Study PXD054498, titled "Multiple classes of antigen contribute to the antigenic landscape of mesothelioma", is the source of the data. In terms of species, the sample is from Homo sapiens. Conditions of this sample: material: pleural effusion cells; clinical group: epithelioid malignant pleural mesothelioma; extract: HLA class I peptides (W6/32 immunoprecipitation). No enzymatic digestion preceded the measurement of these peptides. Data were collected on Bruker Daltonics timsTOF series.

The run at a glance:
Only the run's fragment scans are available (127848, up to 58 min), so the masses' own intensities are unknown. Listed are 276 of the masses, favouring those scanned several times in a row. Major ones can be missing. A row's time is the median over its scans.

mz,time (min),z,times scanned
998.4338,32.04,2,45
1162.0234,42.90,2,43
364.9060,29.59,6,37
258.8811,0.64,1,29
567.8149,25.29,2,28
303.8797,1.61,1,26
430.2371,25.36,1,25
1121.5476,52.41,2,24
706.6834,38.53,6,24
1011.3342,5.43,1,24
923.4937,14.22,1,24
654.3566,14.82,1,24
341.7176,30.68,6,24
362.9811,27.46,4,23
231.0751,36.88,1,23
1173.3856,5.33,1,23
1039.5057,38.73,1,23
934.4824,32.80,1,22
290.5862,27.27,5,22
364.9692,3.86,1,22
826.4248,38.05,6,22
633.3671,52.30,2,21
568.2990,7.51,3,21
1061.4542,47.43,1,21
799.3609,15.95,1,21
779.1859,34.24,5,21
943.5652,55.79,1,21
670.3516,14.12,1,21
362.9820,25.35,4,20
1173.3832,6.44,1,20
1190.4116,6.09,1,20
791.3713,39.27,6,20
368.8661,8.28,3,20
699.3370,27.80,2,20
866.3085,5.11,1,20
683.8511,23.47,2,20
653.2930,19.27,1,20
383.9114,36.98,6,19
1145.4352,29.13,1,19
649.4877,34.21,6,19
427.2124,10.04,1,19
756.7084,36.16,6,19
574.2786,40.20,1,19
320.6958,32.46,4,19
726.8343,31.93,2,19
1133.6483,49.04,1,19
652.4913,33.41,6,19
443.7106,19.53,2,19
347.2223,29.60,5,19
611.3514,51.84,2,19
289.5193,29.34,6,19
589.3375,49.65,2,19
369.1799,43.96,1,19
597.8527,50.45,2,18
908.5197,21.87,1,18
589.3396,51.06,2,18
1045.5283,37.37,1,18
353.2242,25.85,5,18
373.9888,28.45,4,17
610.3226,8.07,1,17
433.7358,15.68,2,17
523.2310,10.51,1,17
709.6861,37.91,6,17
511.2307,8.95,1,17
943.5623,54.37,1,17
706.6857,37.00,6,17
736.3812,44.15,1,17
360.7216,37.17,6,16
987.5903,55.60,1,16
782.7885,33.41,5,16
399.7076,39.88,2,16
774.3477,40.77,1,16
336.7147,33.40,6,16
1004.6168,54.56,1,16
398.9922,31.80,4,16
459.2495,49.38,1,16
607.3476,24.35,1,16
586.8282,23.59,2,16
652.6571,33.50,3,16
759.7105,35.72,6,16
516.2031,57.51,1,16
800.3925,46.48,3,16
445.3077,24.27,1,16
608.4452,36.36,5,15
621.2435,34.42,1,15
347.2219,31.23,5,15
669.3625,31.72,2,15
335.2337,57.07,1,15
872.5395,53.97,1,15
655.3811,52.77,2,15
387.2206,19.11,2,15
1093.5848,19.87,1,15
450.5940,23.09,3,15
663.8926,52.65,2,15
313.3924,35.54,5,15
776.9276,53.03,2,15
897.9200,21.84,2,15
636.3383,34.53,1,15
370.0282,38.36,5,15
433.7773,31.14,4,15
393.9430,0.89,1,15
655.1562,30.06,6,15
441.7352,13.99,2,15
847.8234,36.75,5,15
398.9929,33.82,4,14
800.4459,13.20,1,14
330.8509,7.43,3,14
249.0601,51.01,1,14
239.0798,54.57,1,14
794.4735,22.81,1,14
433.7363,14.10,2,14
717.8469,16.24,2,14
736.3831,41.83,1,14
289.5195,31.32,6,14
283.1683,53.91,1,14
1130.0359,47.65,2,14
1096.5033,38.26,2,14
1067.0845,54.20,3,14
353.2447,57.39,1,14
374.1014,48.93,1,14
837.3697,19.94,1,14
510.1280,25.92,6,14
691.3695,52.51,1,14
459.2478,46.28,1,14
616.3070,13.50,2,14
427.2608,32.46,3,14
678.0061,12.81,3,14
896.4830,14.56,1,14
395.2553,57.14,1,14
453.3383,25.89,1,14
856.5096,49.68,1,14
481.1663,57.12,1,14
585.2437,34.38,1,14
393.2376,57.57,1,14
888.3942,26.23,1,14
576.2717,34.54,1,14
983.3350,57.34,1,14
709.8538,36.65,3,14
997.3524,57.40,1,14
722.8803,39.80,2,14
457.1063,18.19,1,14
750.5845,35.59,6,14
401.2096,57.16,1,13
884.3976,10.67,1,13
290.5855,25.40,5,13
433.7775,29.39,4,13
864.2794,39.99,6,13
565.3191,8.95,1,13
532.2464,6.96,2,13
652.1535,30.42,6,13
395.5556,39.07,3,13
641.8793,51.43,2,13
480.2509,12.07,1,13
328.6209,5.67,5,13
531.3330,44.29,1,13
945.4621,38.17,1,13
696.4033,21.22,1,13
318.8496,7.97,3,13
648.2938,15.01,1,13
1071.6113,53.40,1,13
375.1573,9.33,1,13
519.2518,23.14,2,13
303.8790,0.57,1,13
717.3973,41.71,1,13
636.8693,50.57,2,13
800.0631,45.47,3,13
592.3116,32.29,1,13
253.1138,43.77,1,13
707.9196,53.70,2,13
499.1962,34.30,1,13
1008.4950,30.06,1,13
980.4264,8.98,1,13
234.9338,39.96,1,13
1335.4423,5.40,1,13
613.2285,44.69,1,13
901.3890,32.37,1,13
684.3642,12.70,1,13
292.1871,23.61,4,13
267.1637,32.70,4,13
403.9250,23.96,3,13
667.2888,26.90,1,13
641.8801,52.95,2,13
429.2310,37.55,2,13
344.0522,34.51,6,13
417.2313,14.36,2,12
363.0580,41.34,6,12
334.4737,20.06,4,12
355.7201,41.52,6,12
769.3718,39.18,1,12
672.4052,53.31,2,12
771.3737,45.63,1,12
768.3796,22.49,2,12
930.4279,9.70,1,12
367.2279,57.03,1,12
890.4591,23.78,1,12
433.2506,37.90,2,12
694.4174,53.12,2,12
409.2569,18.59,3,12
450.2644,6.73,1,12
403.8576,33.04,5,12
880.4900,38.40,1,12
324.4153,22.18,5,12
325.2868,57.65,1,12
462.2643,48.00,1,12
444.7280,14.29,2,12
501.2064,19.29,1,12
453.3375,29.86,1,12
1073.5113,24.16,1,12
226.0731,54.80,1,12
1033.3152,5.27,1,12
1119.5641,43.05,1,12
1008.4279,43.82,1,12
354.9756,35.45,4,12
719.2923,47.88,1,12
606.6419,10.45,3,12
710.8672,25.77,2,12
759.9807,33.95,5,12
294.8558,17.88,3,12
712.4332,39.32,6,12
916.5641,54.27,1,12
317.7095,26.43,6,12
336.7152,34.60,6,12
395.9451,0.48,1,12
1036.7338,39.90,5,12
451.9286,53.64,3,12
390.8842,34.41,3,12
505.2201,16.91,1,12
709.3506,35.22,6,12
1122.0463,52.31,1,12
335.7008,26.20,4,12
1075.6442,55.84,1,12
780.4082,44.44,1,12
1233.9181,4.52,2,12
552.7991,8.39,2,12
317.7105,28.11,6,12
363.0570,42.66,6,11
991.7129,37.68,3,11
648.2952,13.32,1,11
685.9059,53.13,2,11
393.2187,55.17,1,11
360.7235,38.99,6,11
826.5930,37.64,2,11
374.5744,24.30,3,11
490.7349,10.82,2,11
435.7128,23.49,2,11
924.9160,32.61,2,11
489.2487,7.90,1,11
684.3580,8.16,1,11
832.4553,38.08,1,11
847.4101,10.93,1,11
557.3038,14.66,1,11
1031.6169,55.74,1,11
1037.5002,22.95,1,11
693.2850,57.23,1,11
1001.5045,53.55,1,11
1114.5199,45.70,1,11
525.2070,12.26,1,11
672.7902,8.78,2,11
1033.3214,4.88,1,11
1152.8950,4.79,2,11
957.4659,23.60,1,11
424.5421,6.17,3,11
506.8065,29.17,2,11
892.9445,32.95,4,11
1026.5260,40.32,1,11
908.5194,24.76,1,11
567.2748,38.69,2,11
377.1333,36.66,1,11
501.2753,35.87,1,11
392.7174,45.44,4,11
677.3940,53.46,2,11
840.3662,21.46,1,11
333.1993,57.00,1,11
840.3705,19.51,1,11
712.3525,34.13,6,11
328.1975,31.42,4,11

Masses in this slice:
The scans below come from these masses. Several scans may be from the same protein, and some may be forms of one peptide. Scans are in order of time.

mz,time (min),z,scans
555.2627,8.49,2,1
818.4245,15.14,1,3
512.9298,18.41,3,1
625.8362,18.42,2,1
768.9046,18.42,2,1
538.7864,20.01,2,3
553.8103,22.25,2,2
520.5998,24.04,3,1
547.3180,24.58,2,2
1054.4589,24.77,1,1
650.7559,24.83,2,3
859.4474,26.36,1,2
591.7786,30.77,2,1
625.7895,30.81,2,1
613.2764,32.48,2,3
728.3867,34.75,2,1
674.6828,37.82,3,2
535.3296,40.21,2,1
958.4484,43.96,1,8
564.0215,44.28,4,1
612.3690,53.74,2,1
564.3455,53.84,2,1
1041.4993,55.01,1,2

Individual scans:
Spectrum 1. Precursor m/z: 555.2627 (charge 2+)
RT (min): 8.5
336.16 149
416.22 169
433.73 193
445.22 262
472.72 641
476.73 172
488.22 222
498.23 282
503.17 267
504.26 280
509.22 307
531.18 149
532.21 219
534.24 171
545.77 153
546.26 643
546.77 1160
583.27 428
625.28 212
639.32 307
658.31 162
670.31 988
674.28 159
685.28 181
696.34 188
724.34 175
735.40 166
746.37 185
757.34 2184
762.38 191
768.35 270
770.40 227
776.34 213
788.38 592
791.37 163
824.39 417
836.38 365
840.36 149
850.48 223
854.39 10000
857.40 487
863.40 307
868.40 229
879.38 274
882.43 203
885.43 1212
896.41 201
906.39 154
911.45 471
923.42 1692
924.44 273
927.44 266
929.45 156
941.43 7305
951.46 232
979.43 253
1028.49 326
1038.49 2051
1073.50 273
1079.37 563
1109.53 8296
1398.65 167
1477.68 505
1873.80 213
Fragment matches: 583.27 y5 | 670.31 y6 | 757.34 y7 | 854.39 y8 | 941.43 y9 | 1038.49 y10 | 857.40 b9 | 472.72 b10(2+) | 836.38 y8-18 | 923.42 y9-18 | 509.22 b6-18 | 840.36 b9-17 | 546.26 p-18(2+) | 924.44 y9-18 M+1
First choice: APSPSSSRSSF (confident)
From: Lysine-specific demethylase RSBN1L (RSBN1L, Q6PCB5)

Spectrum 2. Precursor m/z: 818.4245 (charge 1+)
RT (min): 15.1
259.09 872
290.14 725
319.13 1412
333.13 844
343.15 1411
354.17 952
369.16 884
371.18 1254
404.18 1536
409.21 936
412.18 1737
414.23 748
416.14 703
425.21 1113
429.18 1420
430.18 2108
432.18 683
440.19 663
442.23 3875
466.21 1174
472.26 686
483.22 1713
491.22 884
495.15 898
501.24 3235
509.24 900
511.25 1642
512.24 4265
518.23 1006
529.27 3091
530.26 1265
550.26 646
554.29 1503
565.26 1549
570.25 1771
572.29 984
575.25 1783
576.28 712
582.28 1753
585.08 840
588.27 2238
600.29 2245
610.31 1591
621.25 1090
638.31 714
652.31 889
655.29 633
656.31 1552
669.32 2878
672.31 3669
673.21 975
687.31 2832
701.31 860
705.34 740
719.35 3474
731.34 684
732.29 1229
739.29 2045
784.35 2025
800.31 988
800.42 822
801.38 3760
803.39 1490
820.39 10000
Fragment matches: 719.35 y8 | 371.18 b4 | 442.23 b5 | 529.27 b6 | 600.29 b7 | 687.31 b8 | 511.25 b6-18 | 582.28 b7-18 | 669.32 b8-18 | 414.23 a5 | 572.29 a7 | 800.42 p-18 | 801.38 p-17 | 333.13 int SSAS | 343.15 int PSSA
First choice: VPSSASASL (fairly confident)
From: Lysine-specific demethylase RSBN1L (RSBN1L, Q6PCB5)

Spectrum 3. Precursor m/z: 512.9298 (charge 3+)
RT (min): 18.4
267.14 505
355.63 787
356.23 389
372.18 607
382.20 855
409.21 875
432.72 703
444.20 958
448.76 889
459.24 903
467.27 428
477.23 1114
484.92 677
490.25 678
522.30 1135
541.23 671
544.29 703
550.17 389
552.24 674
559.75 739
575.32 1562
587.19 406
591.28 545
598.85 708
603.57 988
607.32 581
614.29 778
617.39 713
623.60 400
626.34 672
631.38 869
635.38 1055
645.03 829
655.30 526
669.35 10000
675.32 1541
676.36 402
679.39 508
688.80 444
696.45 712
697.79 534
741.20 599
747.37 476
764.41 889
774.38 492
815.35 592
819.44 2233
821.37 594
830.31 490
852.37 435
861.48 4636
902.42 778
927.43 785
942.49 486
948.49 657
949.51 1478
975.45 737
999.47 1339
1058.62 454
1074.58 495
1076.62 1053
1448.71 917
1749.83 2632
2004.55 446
Fragment matches: 409.21 y3 | 522.30 y4 | 635.38 y5 | 764.41 y6 | 861.48 y7 | 948.49 y8 | 1076.62 y9 | 669.35 y12(2+) | 902.42 b9 | 747.37 y6-17 | 1058.62 y9-18 | 1448.71 y13-17
First choice: AQSSSKSPELLARY (fairly confident)
From: Cullin-1 (CUL1, Q13616)

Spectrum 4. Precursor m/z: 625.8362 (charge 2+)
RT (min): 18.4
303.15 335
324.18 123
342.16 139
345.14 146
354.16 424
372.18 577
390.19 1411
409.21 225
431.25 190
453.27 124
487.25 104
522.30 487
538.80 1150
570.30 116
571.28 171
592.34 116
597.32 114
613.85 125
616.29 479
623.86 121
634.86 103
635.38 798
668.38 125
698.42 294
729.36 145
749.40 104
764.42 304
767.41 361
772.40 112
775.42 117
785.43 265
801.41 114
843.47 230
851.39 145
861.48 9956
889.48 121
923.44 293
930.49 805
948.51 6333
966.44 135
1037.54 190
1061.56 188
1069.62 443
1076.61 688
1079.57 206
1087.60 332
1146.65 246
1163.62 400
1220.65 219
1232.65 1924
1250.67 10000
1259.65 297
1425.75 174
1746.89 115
Relative to scan 3, the neutral mass is about 286.11 Da lighter. The peaks in common include scan 3's y3, y4, y5, y6, y7, y8 and y9.
Fragment matches: 409.21 y3 | 522.30 y4 | 635.38 y5 | 764.42 y6 | 861.48 y7 | 431.25 y7(2+) | 948.51 y8 | 1076.61 y9 | 538.80 y9(2+) | 1163.62 y10 | 303.15 b3 | 390.19 b4 | 487.25 b5 | 616.29 b6 | 729.36 b7 | 1069.62 b10 | 843.47 y7-18 | 930.49 y8-18 | 1146.65 y10-17 | 372.18 b4-18 | 1250.67 p | 453.27 int PELL
First choice: SSKSPELLARY (confident)
From: Cullin-1 (CUL1, Q13616)

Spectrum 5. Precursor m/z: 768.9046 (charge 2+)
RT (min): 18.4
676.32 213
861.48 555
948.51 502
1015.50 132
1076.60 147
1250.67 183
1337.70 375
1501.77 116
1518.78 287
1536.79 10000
The same neutral mass as scan 3, at another charge and at about the same time. Shared peaks include that scan's y7, y8 and y9.
Fragment matches: 861.48 y7 | 948.51 y8 | 1076.60 y9 | 1250.67 y11 | 1337.70 y12 | 676.32 b7 | 1015.50 b10 | 1536.79 p
First choice: AQSSSKSPELLARY (fairly confident)
From: Cullin-1 (CUL1, Q13616)

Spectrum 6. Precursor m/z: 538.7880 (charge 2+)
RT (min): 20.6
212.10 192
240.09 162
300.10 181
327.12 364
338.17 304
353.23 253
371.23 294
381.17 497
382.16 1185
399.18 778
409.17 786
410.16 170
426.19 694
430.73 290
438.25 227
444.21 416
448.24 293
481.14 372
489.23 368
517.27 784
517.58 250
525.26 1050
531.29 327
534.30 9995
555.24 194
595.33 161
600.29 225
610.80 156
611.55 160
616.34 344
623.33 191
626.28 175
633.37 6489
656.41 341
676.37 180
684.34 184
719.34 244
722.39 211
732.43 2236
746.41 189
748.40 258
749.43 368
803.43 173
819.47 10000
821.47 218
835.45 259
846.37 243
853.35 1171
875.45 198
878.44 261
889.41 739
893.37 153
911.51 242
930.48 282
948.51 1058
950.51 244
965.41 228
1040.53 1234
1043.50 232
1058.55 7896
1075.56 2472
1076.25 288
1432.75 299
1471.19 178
Fragment matches: 534.30 y4 | 633.37 y5 | 732.43 y6 | 819.47 y7 | 948.51 y8 | 444.21 b4 | 448.24 b8(2+) | 517.27 y4-17 | 616.34 y5-17 | 525.26 b5-18 | 353.23 int PVR
First choice: QESVVPVRY (confident)
From: Inositol 1,4,5-trisphosphate-gated calcium channel ITPR2 (ITPR2, Q14571)

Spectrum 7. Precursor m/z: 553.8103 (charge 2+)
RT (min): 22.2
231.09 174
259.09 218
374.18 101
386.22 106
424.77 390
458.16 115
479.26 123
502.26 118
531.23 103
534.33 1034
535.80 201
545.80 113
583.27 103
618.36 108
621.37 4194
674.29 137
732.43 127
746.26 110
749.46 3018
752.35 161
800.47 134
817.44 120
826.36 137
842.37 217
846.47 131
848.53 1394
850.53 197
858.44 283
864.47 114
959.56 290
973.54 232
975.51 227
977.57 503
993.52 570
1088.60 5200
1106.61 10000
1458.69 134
Fragment matches: 534.33 y4 | 621.37 y5 | 749.46 y6 | 848.53 y7 | 424.77 y7(2+) | 977.57 y8 | 259.09 b2 | 975.51 b8 | 732.43 y6-17 | 959.56 y8-18 | 858.44 b7-18 | 479.26 b8-18(2+) | 231.09 a2 | 1106.61 p
First choice: EEVKSFRVL (confident)
From: Ethanolamine kinase 1 (ETNK1, Q9HBU6)

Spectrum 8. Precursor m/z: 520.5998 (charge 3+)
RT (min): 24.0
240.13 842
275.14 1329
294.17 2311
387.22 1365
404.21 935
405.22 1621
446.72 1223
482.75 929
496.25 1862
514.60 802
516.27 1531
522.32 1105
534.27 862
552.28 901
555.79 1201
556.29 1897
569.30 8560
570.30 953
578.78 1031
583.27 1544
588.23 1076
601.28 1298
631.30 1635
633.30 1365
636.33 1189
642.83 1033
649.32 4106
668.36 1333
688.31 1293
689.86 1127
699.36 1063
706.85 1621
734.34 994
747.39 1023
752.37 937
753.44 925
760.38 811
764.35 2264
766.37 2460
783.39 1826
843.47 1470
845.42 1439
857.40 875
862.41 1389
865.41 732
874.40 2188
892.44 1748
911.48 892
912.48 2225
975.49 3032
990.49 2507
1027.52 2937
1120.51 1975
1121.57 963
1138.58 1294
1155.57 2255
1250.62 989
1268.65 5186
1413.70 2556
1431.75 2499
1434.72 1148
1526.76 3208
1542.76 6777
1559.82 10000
Fragment matches: 294.17 y2 | 569.30 y4 | 668.36 y5 | 783.39 y6 | 911.48 y7 | 1155.57 y9 | 1268.65 y10 | 1431.75 y11 | 534.27 b4 | 649.32 b5 | 892.44 b7 | 446.72 b7(2+) | 496.25 b8(2+) | 1138.58 b9 | 405.22 y3-17 | 552.28 y4-17 | 766.37 y6-17 | 1250.62 y10-18 | 1413.70 y11-18 | 275.14 b2-17 | 516.27 b4-18 | 631.30 b5-18 | 760.38 b6-17 | 874.40 b7-18 | 1121.57 b9-17 | 514.60 p-18(3+) | 1559.82 p | 570.30 y4 M+1
First choice: KYIEDKDVFQKF (confident)
From: Cullin-1 (CUL1, Q13616)

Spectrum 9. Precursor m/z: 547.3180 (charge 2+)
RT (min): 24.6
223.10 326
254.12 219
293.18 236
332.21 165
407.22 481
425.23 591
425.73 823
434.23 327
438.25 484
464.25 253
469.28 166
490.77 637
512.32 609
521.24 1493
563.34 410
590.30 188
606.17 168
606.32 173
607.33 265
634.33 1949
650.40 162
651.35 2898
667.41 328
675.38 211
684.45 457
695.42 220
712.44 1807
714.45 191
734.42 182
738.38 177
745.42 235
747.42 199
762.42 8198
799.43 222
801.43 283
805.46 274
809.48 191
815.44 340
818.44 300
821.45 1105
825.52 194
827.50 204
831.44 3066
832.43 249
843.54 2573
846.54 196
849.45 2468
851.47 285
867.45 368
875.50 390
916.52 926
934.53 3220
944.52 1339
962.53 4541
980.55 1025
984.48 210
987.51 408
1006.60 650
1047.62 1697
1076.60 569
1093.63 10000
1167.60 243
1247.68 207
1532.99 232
Fragment matches: 980.55 y8 | 490.77 y8(2+) | 332.21 b3 | 606.32 b5 | 762.42 b6 | 875.50 b7 | 438.25 b7(2+) | 962.53 b8 | 944.52 b8-18 | 734.42 a6 | 934.53 a8 | 1093.63 p
First choice: IFAHHRLSL (leaning)
From: E3 ubiquitin-protein ligase LRSAM1 (LRSAM1, Q6UWE0), if the peptide is right

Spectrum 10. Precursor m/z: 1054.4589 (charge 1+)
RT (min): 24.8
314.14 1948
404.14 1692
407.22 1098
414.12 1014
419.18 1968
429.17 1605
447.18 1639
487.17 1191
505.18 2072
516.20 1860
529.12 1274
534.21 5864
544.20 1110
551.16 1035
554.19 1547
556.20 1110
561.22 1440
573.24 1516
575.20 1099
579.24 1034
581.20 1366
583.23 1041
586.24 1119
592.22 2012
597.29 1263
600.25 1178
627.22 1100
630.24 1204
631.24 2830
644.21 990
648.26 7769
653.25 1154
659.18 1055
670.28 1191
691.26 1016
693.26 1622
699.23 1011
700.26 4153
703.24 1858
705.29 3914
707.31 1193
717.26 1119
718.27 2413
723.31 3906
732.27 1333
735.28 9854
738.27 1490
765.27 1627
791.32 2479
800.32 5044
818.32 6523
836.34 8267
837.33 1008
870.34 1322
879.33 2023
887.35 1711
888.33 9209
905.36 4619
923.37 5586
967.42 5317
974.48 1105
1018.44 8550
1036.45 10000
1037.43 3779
Fragment matches: 723.31 y7 | 967.42 y9 | 419.18 b4 | 534.21 b5 | 648.26 b6 | 735.28 b7 | 836.34 b8 | 923.37 b9 | 705.29 y7-18 | 516.20 b5-18 | 630.24 b6-18 | 631.24 b6-17 | 718.27 b7-17 | 818.32 b8-18 | 905.36 b9-18 | 1036.45 p-18 | 1037.43 p-17 | 404.14 int SDNS | 447.18 int PFSD | 561.22 int PFSDN | 837.33 b8 M+1
First choice: SPFSDNSTSL (confident)
From: Inositol 1,4,5-trisphosphate-gated calcium channel ITPR2 (ITPR2, Q14571)

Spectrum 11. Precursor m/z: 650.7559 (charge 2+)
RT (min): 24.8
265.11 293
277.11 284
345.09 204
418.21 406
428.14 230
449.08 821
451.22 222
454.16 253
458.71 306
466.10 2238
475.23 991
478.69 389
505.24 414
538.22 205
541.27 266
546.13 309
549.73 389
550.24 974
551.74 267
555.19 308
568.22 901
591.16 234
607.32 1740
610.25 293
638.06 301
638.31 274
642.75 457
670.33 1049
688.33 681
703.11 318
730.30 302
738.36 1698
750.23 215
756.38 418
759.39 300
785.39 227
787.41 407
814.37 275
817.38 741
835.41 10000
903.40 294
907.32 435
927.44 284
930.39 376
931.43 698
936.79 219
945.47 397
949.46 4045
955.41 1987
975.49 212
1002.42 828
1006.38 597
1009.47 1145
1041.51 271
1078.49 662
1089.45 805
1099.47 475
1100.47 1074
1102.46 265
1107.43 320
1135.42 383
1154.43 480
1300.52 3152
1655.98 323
Fragment matches: -
First choice: no reliable match

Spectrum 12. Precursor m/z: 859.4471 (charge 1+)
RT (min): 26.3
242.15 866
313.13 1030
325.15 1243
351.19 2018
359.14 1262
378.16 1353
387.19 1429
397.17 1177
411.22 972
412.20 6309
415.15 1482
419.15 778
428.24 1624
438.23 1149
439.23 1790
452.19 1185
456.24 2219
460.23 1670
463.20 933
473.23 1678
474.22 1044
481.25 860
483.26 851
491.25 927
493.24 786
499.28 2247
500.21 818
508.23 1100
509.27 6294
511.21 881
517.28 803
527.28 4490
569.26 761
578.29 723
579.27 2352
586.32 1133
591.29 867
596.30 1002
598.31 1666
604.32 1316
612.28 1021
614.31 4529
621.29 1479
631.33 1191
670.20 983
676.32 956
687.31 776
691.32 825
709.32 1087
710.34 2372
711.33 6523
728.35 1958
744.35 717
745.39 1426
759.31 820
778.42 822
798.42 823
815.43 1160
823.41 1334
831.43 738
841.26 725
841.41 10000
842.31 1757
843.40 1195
Fragment matches: 604.32 y6 | 456.24 b5 | 527.28 b6 | 614.31 b7 | 728.35 b8 | 387.19 y4-17 | 499.28 y5-18 | 586.32 y6-18 | 325.15 b4-18 | 438.23 b5-18 | 509.27 b6-18 | 596.30 b7-18 | 710.34 b8-18 | 711.33 b8-17 | 428.24 a5
First choice: SPASLASNL (fairly confident); else DILNASNL (doubtful)
The fragments do not clearly separate these candidates.
From: TIR domain-containing adapter molecule 1 (TICAM1, Q8IUC6)

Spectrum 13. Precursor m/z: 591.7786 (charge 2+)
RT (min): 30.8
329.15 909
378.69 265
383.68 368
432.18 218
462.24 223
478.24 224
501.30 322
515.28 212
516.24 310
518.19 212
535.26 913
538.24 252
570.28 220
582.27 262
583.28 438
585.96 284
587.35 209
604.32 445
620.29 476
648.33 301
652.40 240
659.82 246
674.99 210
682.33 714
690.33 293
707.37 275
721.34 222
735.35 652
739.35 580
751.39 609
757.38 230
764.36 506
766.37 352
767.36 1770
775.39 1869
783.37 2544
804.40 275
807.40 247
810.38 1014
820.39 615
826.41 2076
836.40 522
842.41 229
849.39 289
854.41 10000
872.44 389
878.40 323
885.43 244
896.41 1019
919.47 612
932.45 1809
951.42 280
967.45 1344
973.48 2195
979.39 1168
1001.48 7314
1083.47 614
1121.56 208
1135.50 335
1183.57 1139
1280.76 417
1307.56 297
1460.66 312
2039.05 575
Fragment matches: 329.15 y2 | 804.40 y6 | 932.45 y7 | 535.26 b4 | 682.33 b5 | 783.37 b6 | 854.41 b7 | 1001.48 b8 | 383.68 b6-17(2+) | 836.40 b7-18 | 826.41 a7 | 973.48 a8
First choice: SYQRFTAFY (confident)
From: Cullin-1 (CUL1, Q13616)

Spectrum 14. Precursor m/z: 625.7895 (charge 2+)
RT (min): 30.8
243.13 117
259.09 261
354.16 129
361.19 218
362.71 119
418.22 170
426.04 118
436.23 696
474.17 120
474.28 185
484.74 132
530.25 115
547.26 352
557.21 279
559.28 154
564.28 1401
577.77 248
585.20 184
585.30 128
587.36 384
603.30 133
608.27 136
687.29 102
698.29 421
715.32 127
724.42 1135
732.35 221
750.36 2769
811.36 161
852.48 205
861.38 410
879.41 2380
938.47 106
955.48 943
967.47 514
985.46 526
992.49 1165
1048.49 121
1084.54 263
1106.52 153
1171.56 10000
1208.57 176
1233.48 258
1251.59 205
Fragment matches: 436.23 y3 | 564.28 y4 | 750.36 y5 | 879.41 y6 | 992.49 y7 | 259.09 b2 | 687.29 b5 | 418.22 y3-18 | 547.26 y4-17 | 354.16 b3-18
First choice: EELEWQNRF (confident)
From: E3 ubiquitin-protein ligase LRSAM1 (LRSAM1, Q6UWE0)

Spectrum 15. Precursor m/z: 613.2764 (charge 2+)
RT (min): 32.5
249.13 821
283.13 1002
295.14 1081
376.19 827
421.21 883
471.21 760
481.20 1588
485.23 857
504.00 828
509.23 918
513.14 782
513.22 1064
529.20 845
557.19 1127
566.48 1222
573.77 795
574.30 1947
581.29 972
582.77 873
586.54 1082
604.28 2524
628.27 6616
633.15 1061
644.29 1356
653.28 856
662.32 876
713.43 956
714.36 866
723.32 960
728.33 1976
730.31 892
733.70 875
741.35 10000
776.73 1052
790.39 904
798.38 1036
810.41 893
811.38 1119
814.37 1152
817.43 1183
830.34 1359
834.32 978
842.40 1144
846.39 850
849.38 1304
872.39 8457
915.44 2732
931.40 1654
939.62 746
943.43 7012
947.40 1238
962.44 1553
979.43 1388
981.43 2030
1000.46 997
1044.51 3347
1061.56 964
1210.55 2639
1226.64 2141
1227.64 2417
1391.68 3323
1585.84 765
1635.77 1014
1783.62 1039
Fragment matches: 283.13 y2 | 481.20 b4 | 628.27 b5 | 741.35 b6 | 872.39 b7 | 943.43 b8 | 979.43 y8-18 | 915.44 a8 | 604.28 p-18(2+) | 376.19 int DFI | 529.20 int EHDF
First choice: VEHDFIMATY (confident)
From: ATP-binding cassette sub-family E member 1 (ABCE1, P61221)

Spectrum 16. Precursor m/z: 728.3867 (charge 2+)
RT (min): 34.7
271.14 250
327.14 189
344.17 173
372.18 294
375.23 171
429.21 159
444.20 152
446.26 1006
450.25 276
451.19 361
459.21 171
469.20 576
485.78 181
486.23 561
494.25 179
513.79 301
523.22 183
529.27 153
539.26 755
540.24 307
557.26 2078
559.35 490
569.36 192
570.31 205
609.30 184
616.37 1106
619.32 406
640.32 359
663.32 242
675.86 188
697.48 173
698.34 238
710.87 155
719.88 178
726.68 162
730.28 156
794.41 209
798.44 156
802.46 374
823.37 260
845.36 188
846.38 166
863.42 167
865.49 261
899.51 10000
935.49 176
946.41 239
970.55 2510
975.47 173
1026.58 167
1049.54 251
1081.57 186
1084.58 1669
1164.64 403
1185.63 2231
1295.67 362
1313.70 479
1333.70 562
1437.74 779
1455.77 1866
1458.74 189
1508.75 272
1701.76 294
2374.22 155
Fragment matches: -
First choice: unidentified

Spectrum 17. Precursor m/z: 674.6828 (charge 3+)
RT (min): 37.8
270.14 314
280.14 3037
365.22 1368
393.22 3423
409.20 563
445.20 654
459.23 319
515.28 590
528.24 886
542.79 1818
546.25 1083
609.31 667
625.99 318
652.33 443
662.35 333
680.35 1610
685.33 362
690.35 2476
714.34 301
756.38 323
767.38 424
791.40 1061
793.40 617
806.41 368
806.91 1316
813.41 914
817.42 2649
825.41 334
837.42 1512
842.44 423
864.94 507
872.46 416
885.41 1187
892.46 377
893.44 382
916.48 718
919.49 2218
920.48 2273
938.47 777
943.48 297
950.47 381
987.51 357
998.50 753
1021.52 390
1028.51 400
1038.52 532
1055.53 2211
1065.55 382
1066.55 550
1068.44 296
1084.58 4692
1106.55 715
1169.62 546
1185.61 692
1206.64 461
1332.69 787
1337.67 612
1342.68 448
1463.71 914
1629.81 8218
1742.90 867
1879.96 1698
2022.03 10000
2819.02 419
Fragment matches: -
First choice: unknown

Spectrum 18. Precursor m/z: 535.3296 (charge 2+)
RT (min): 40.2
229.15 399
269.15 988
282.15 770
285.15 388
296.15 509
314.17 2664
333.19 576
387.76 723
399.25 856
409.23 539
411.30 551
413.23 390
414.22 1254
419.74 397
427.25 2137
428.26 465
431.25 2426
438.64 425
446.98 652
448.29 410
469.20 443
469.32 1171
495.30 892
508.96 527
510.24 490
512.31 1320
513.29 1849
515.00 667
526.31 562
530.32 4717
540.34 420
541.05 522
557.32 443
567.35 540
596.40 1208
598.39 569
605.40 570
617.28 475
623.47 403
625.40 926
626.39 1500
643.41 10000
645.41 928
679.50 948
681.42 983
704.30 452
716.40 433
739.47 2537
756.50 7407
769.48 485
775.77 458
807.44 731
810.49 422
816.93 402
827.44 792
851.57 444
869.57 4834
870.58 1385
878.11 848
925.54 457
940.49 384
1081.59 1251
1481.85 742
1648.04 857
Fragment matches: 431.25 y4 | 530.32 y5 | 643.41 y6 | 756.50 y7 | 869.57 y8 | 314.17 b3 | 427.25 b4 | 540.34 b5 | 414.22 y4-17 | 513.29 y5-17 | 626.39 y6-17 | 739.47 y7-17 | 296.15 b3-18 | 399.25 a4 | 526.31 p-18(2+) | 428.26 b4 M+1 | 870.58 y8 M+1
First choice: AELLLVGNKL (confident)
From: Ras-related protein Rab-12 (RAB12, Q6IQ22)

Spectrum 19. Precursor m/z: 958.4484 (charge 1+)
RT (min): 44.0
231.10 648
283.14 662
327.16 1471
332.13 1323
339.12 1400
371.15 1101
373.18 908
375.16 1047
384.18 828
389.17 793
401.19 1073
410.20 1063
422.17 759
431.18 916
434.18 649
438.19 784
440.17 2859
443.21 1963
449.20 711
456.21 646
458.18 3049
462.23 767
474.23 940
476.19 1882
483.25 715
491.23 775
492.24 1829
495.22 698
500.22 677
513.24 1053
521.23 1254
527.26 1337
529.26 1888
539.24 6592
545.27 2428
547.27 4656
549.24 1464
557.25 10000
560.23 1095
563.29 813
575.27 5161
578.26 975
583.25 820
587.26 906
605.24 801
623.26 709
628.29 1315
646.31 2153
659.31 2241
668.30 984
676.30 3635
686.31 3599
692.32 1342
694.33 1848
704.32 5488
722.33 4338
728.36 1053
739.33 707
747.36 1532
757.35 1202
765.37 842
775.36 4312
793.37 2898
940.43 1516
Fragment matches: 384.18 y3 | 483.25 y4 | 728.36 y7 | 231.10 b2 | 332.13 b3 | 389.17 b4 | 476.19 b5 | 575.27 b6 | 722.33 b7 | 793.37 b8 | 371.15 b4-18 | 458.18 b5-18 | 557.25 b6-18 | 704.32 b7-18 | 775.36 b8-18 | 547.27 a6 | 694.33 a7 | 765.37 a8 | 940.43 p-18
First choice: TETGSVFAF (confident)
From: Protein RCC2 (RCC2, Q9P258)

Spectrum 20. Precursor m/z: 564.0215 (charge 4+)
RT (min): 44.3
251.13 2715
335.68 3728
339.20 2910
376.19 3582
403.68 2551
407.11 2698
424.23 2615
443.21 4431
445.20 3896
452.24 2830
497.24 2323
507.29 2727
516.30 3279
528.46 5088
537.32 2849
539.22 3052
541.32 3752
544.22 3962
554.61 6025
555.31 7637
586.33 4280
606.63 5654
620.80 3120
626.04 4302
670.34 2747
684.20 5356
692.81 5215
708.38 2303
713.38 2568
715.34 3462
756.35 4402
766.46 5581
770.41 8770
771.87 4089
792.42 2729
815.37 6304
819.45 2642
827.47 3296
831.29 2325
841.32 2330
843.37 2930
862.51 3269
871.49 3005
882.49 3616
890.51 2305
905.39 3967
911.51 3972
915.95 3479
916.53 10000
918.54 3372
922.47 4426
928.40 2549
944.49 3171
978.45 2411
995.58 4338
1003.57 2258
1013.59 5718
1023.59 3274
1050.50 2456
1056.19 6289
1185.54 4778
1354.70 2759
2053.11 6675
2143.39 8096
Fragment matches: -
First choice: unassigned

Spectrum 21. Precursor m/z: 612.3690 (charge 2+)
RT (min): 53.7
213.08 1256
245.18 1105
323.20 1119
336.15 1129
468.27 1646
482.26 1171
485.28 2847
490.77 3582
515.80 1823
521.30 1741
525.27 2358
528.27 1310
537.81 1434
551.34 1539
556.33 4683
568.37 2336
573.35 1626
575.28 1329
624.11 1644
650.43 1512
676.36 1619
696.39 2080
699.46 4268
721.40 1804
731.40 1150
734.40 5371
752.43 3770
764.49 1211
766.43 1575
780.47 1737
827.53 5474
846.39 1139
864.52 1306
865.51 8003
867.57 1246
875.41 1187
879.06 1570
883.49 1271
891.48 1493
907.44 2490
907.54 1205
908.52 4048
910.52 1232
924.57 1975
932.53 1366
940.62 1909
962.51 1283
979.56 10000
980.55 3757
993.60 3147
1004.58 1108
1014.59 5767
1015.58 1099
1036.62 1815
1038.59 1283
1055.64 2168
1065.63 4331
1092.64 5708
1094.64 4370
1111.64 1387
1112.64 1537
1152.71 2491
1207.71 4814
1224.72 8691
Fragment matches: 245.18 y2 | 699.46 y6 | 827.53 y7 | 940.62 y8 | 1055.64 y9 | 1152.71 y10 | 525.27 b5 | 752.43 b7 | 865.51 b8 | 979.56 b9 | 1092.64 b10 | 1038.59 y9-17 | 734.40 b7-18 | 962.51 b9-17 | 537.81 b10-18(2+) | 980.55 b9 M+1
First choice: APDLQKVLNIL (confident)
From: Armadillo repeat-containing X-linked protein 1 (ARMCX1, Q9P291)

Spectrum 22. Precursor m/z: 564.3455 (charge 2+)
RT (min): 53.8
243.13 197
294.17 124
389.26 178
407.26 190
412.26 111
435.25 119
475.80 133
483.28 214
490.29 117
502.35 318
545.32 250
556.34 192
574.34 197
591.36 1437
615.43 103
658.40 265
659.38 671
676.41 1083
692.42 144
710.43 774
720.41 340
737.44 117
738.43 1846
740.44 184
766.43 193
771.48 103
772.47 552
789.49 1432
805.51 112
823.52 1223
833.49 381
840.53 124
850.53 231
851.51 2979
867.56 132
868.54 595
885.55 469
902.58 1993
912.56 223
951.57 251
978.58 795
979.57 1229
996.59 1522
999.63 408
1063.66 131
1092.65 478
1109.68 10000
Fragment matches: 676.41 y5 | 789.49 y6 | 902.58 y7 | 999.63 y8 | 868.54 b7 | 996.59 b8 | 243.13 y2-17 | 659.38 y5-17 | 772.47 y6-17 | 885.55 y7-17 | 591.36 b5-17 | 737.44 b6-18 | 738.43 b6-17 | 850.53 b7-18 | 851.51 b7-17 | 978.58 b8-18 | 979.57 b8-17 | 490.29 b8-17(2+) | 840.53 a7 | 545.32 int RFLQ
First choice: QPILRFLQL (confident)
From: Inositol 1,4,5-trisphosphate-gated calcium channel ITPR2 (ITPR2, Q14571) (or a close relative)

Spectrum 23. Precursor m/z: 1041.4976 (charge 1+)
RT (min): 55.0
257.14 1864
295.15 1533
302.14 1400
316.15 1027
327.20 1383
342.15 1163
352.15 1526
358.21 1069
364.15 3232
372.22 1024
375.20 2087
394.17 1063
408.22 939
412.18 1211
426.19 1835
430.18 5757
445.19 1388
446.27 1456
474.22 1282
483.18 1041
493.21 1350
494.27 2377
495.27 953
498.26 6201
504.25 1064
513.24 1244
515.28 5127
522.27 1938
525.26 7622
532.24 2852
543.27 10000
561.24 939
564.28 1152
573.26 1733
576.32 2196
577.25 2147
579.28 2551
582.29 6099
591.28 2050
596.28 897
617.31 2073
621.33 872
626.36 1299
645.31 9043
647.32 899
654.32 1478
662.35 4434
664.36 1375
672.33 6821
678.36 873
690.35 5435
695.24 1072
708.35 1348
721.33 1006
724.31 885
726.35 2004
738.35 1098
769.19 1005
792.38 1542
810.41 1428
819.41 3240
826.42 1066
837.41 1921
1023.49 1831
Fragment matches: 352.15 y2 | 726.35 y6 | 316.15 b3 | 430.18 b5 | 543.27 b6 | 690.35 b7 | 837.41 b8 | 412.18 b5-18 | 525.26 b6-18 | 672.33 b7-18 | 819.41 b8-18 | 515.28 a6 | 662.35 a7 | 1023.49 p-18 | 327.20 int VGGL | 375.20 int GGLF
First choice: SEVGGLFFW (confident)
From: Protein RCC2 (RCC2, Q9P258)

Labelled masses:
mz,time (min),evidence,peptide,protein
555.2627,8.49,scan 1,APSPSSSRSSF,RSBN1L
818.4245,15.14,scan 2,VPSSASASL,RSBN1L
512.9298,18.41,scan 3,AQSSSKSPELLARY,CUL1
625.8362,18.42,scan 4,SSKSPELLARY,CUL1
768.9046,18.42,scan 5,AQSSSKSPELLARY,CUL1
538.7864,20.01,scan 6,QESVVPVRY,ITPR2
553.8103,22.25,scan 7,EEVKSFRVL,ETNK1
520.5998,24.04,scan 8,KYIEDKDVFQKF,CUL1
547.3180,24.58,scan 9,IFAHHRLSL (uncertain),"LRSAM1, if the peptide is right"
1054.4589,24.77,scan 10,SPFSDNSTSL,ITPR2
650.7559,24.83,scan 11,unlabelled,-
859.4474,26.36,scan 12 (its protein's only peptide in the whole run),SPASLASNL,TICAM1 (rests on one peptide)
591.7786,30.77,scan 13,SYQRFTAFY,CUL1
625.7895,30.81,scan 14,EELEWQNRF,LRSAM1
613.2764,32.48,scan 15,VEHDFIMATY,ABCE1
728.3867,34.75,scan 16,unlabelled,-
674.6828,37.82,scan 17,unlabelled,-
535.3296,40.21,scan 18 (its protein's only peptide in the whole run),AELLLVGNKL,RAB12 (rests on one peptide)
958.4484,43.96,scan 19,TETGSVFAF,RCC2
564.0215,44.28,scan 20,unlabelled,-
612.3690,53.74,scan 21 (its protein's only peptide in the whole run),APDLQKVLNIL,ARMCX1 (rests on one peptide)
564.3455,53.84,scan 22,QPILRFLQL,ITPR2 (or a close relative)
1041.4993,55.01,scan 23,SEVGGLFFW,RCC2

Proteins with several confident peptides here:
- Scans 1 and 2: 2 peptides of Lysine-specific demethylase RSBN1L (RSBN1L, Q6PCB5). These scans cover residues 94-104 and 112-120 of its 846 residues.
- Scans 3, 4, 5, 8 and 13: 4 peptides of Cullin-1 (CUL1, Q13616). These scans cover residues 412-425, 454-465 and 562-570 of its 776 residues.
- Scans 6, 10 and 22: 3 peptides of Inositol 1,4,5-trisphosphate-gated calcium channel ITPR2 (ITPR2, Q14571). These scans cover residues 792-800, 1493-1502 and 1919-1927 of its 2701 residues. 1 of the peptides could also come from a close relative.
- Scans 19 and 23: 2 peptides of Protein RCC2 (RCC2, Q9P258). These scans cover residues 218-226 and 400-408 of its 522 residues.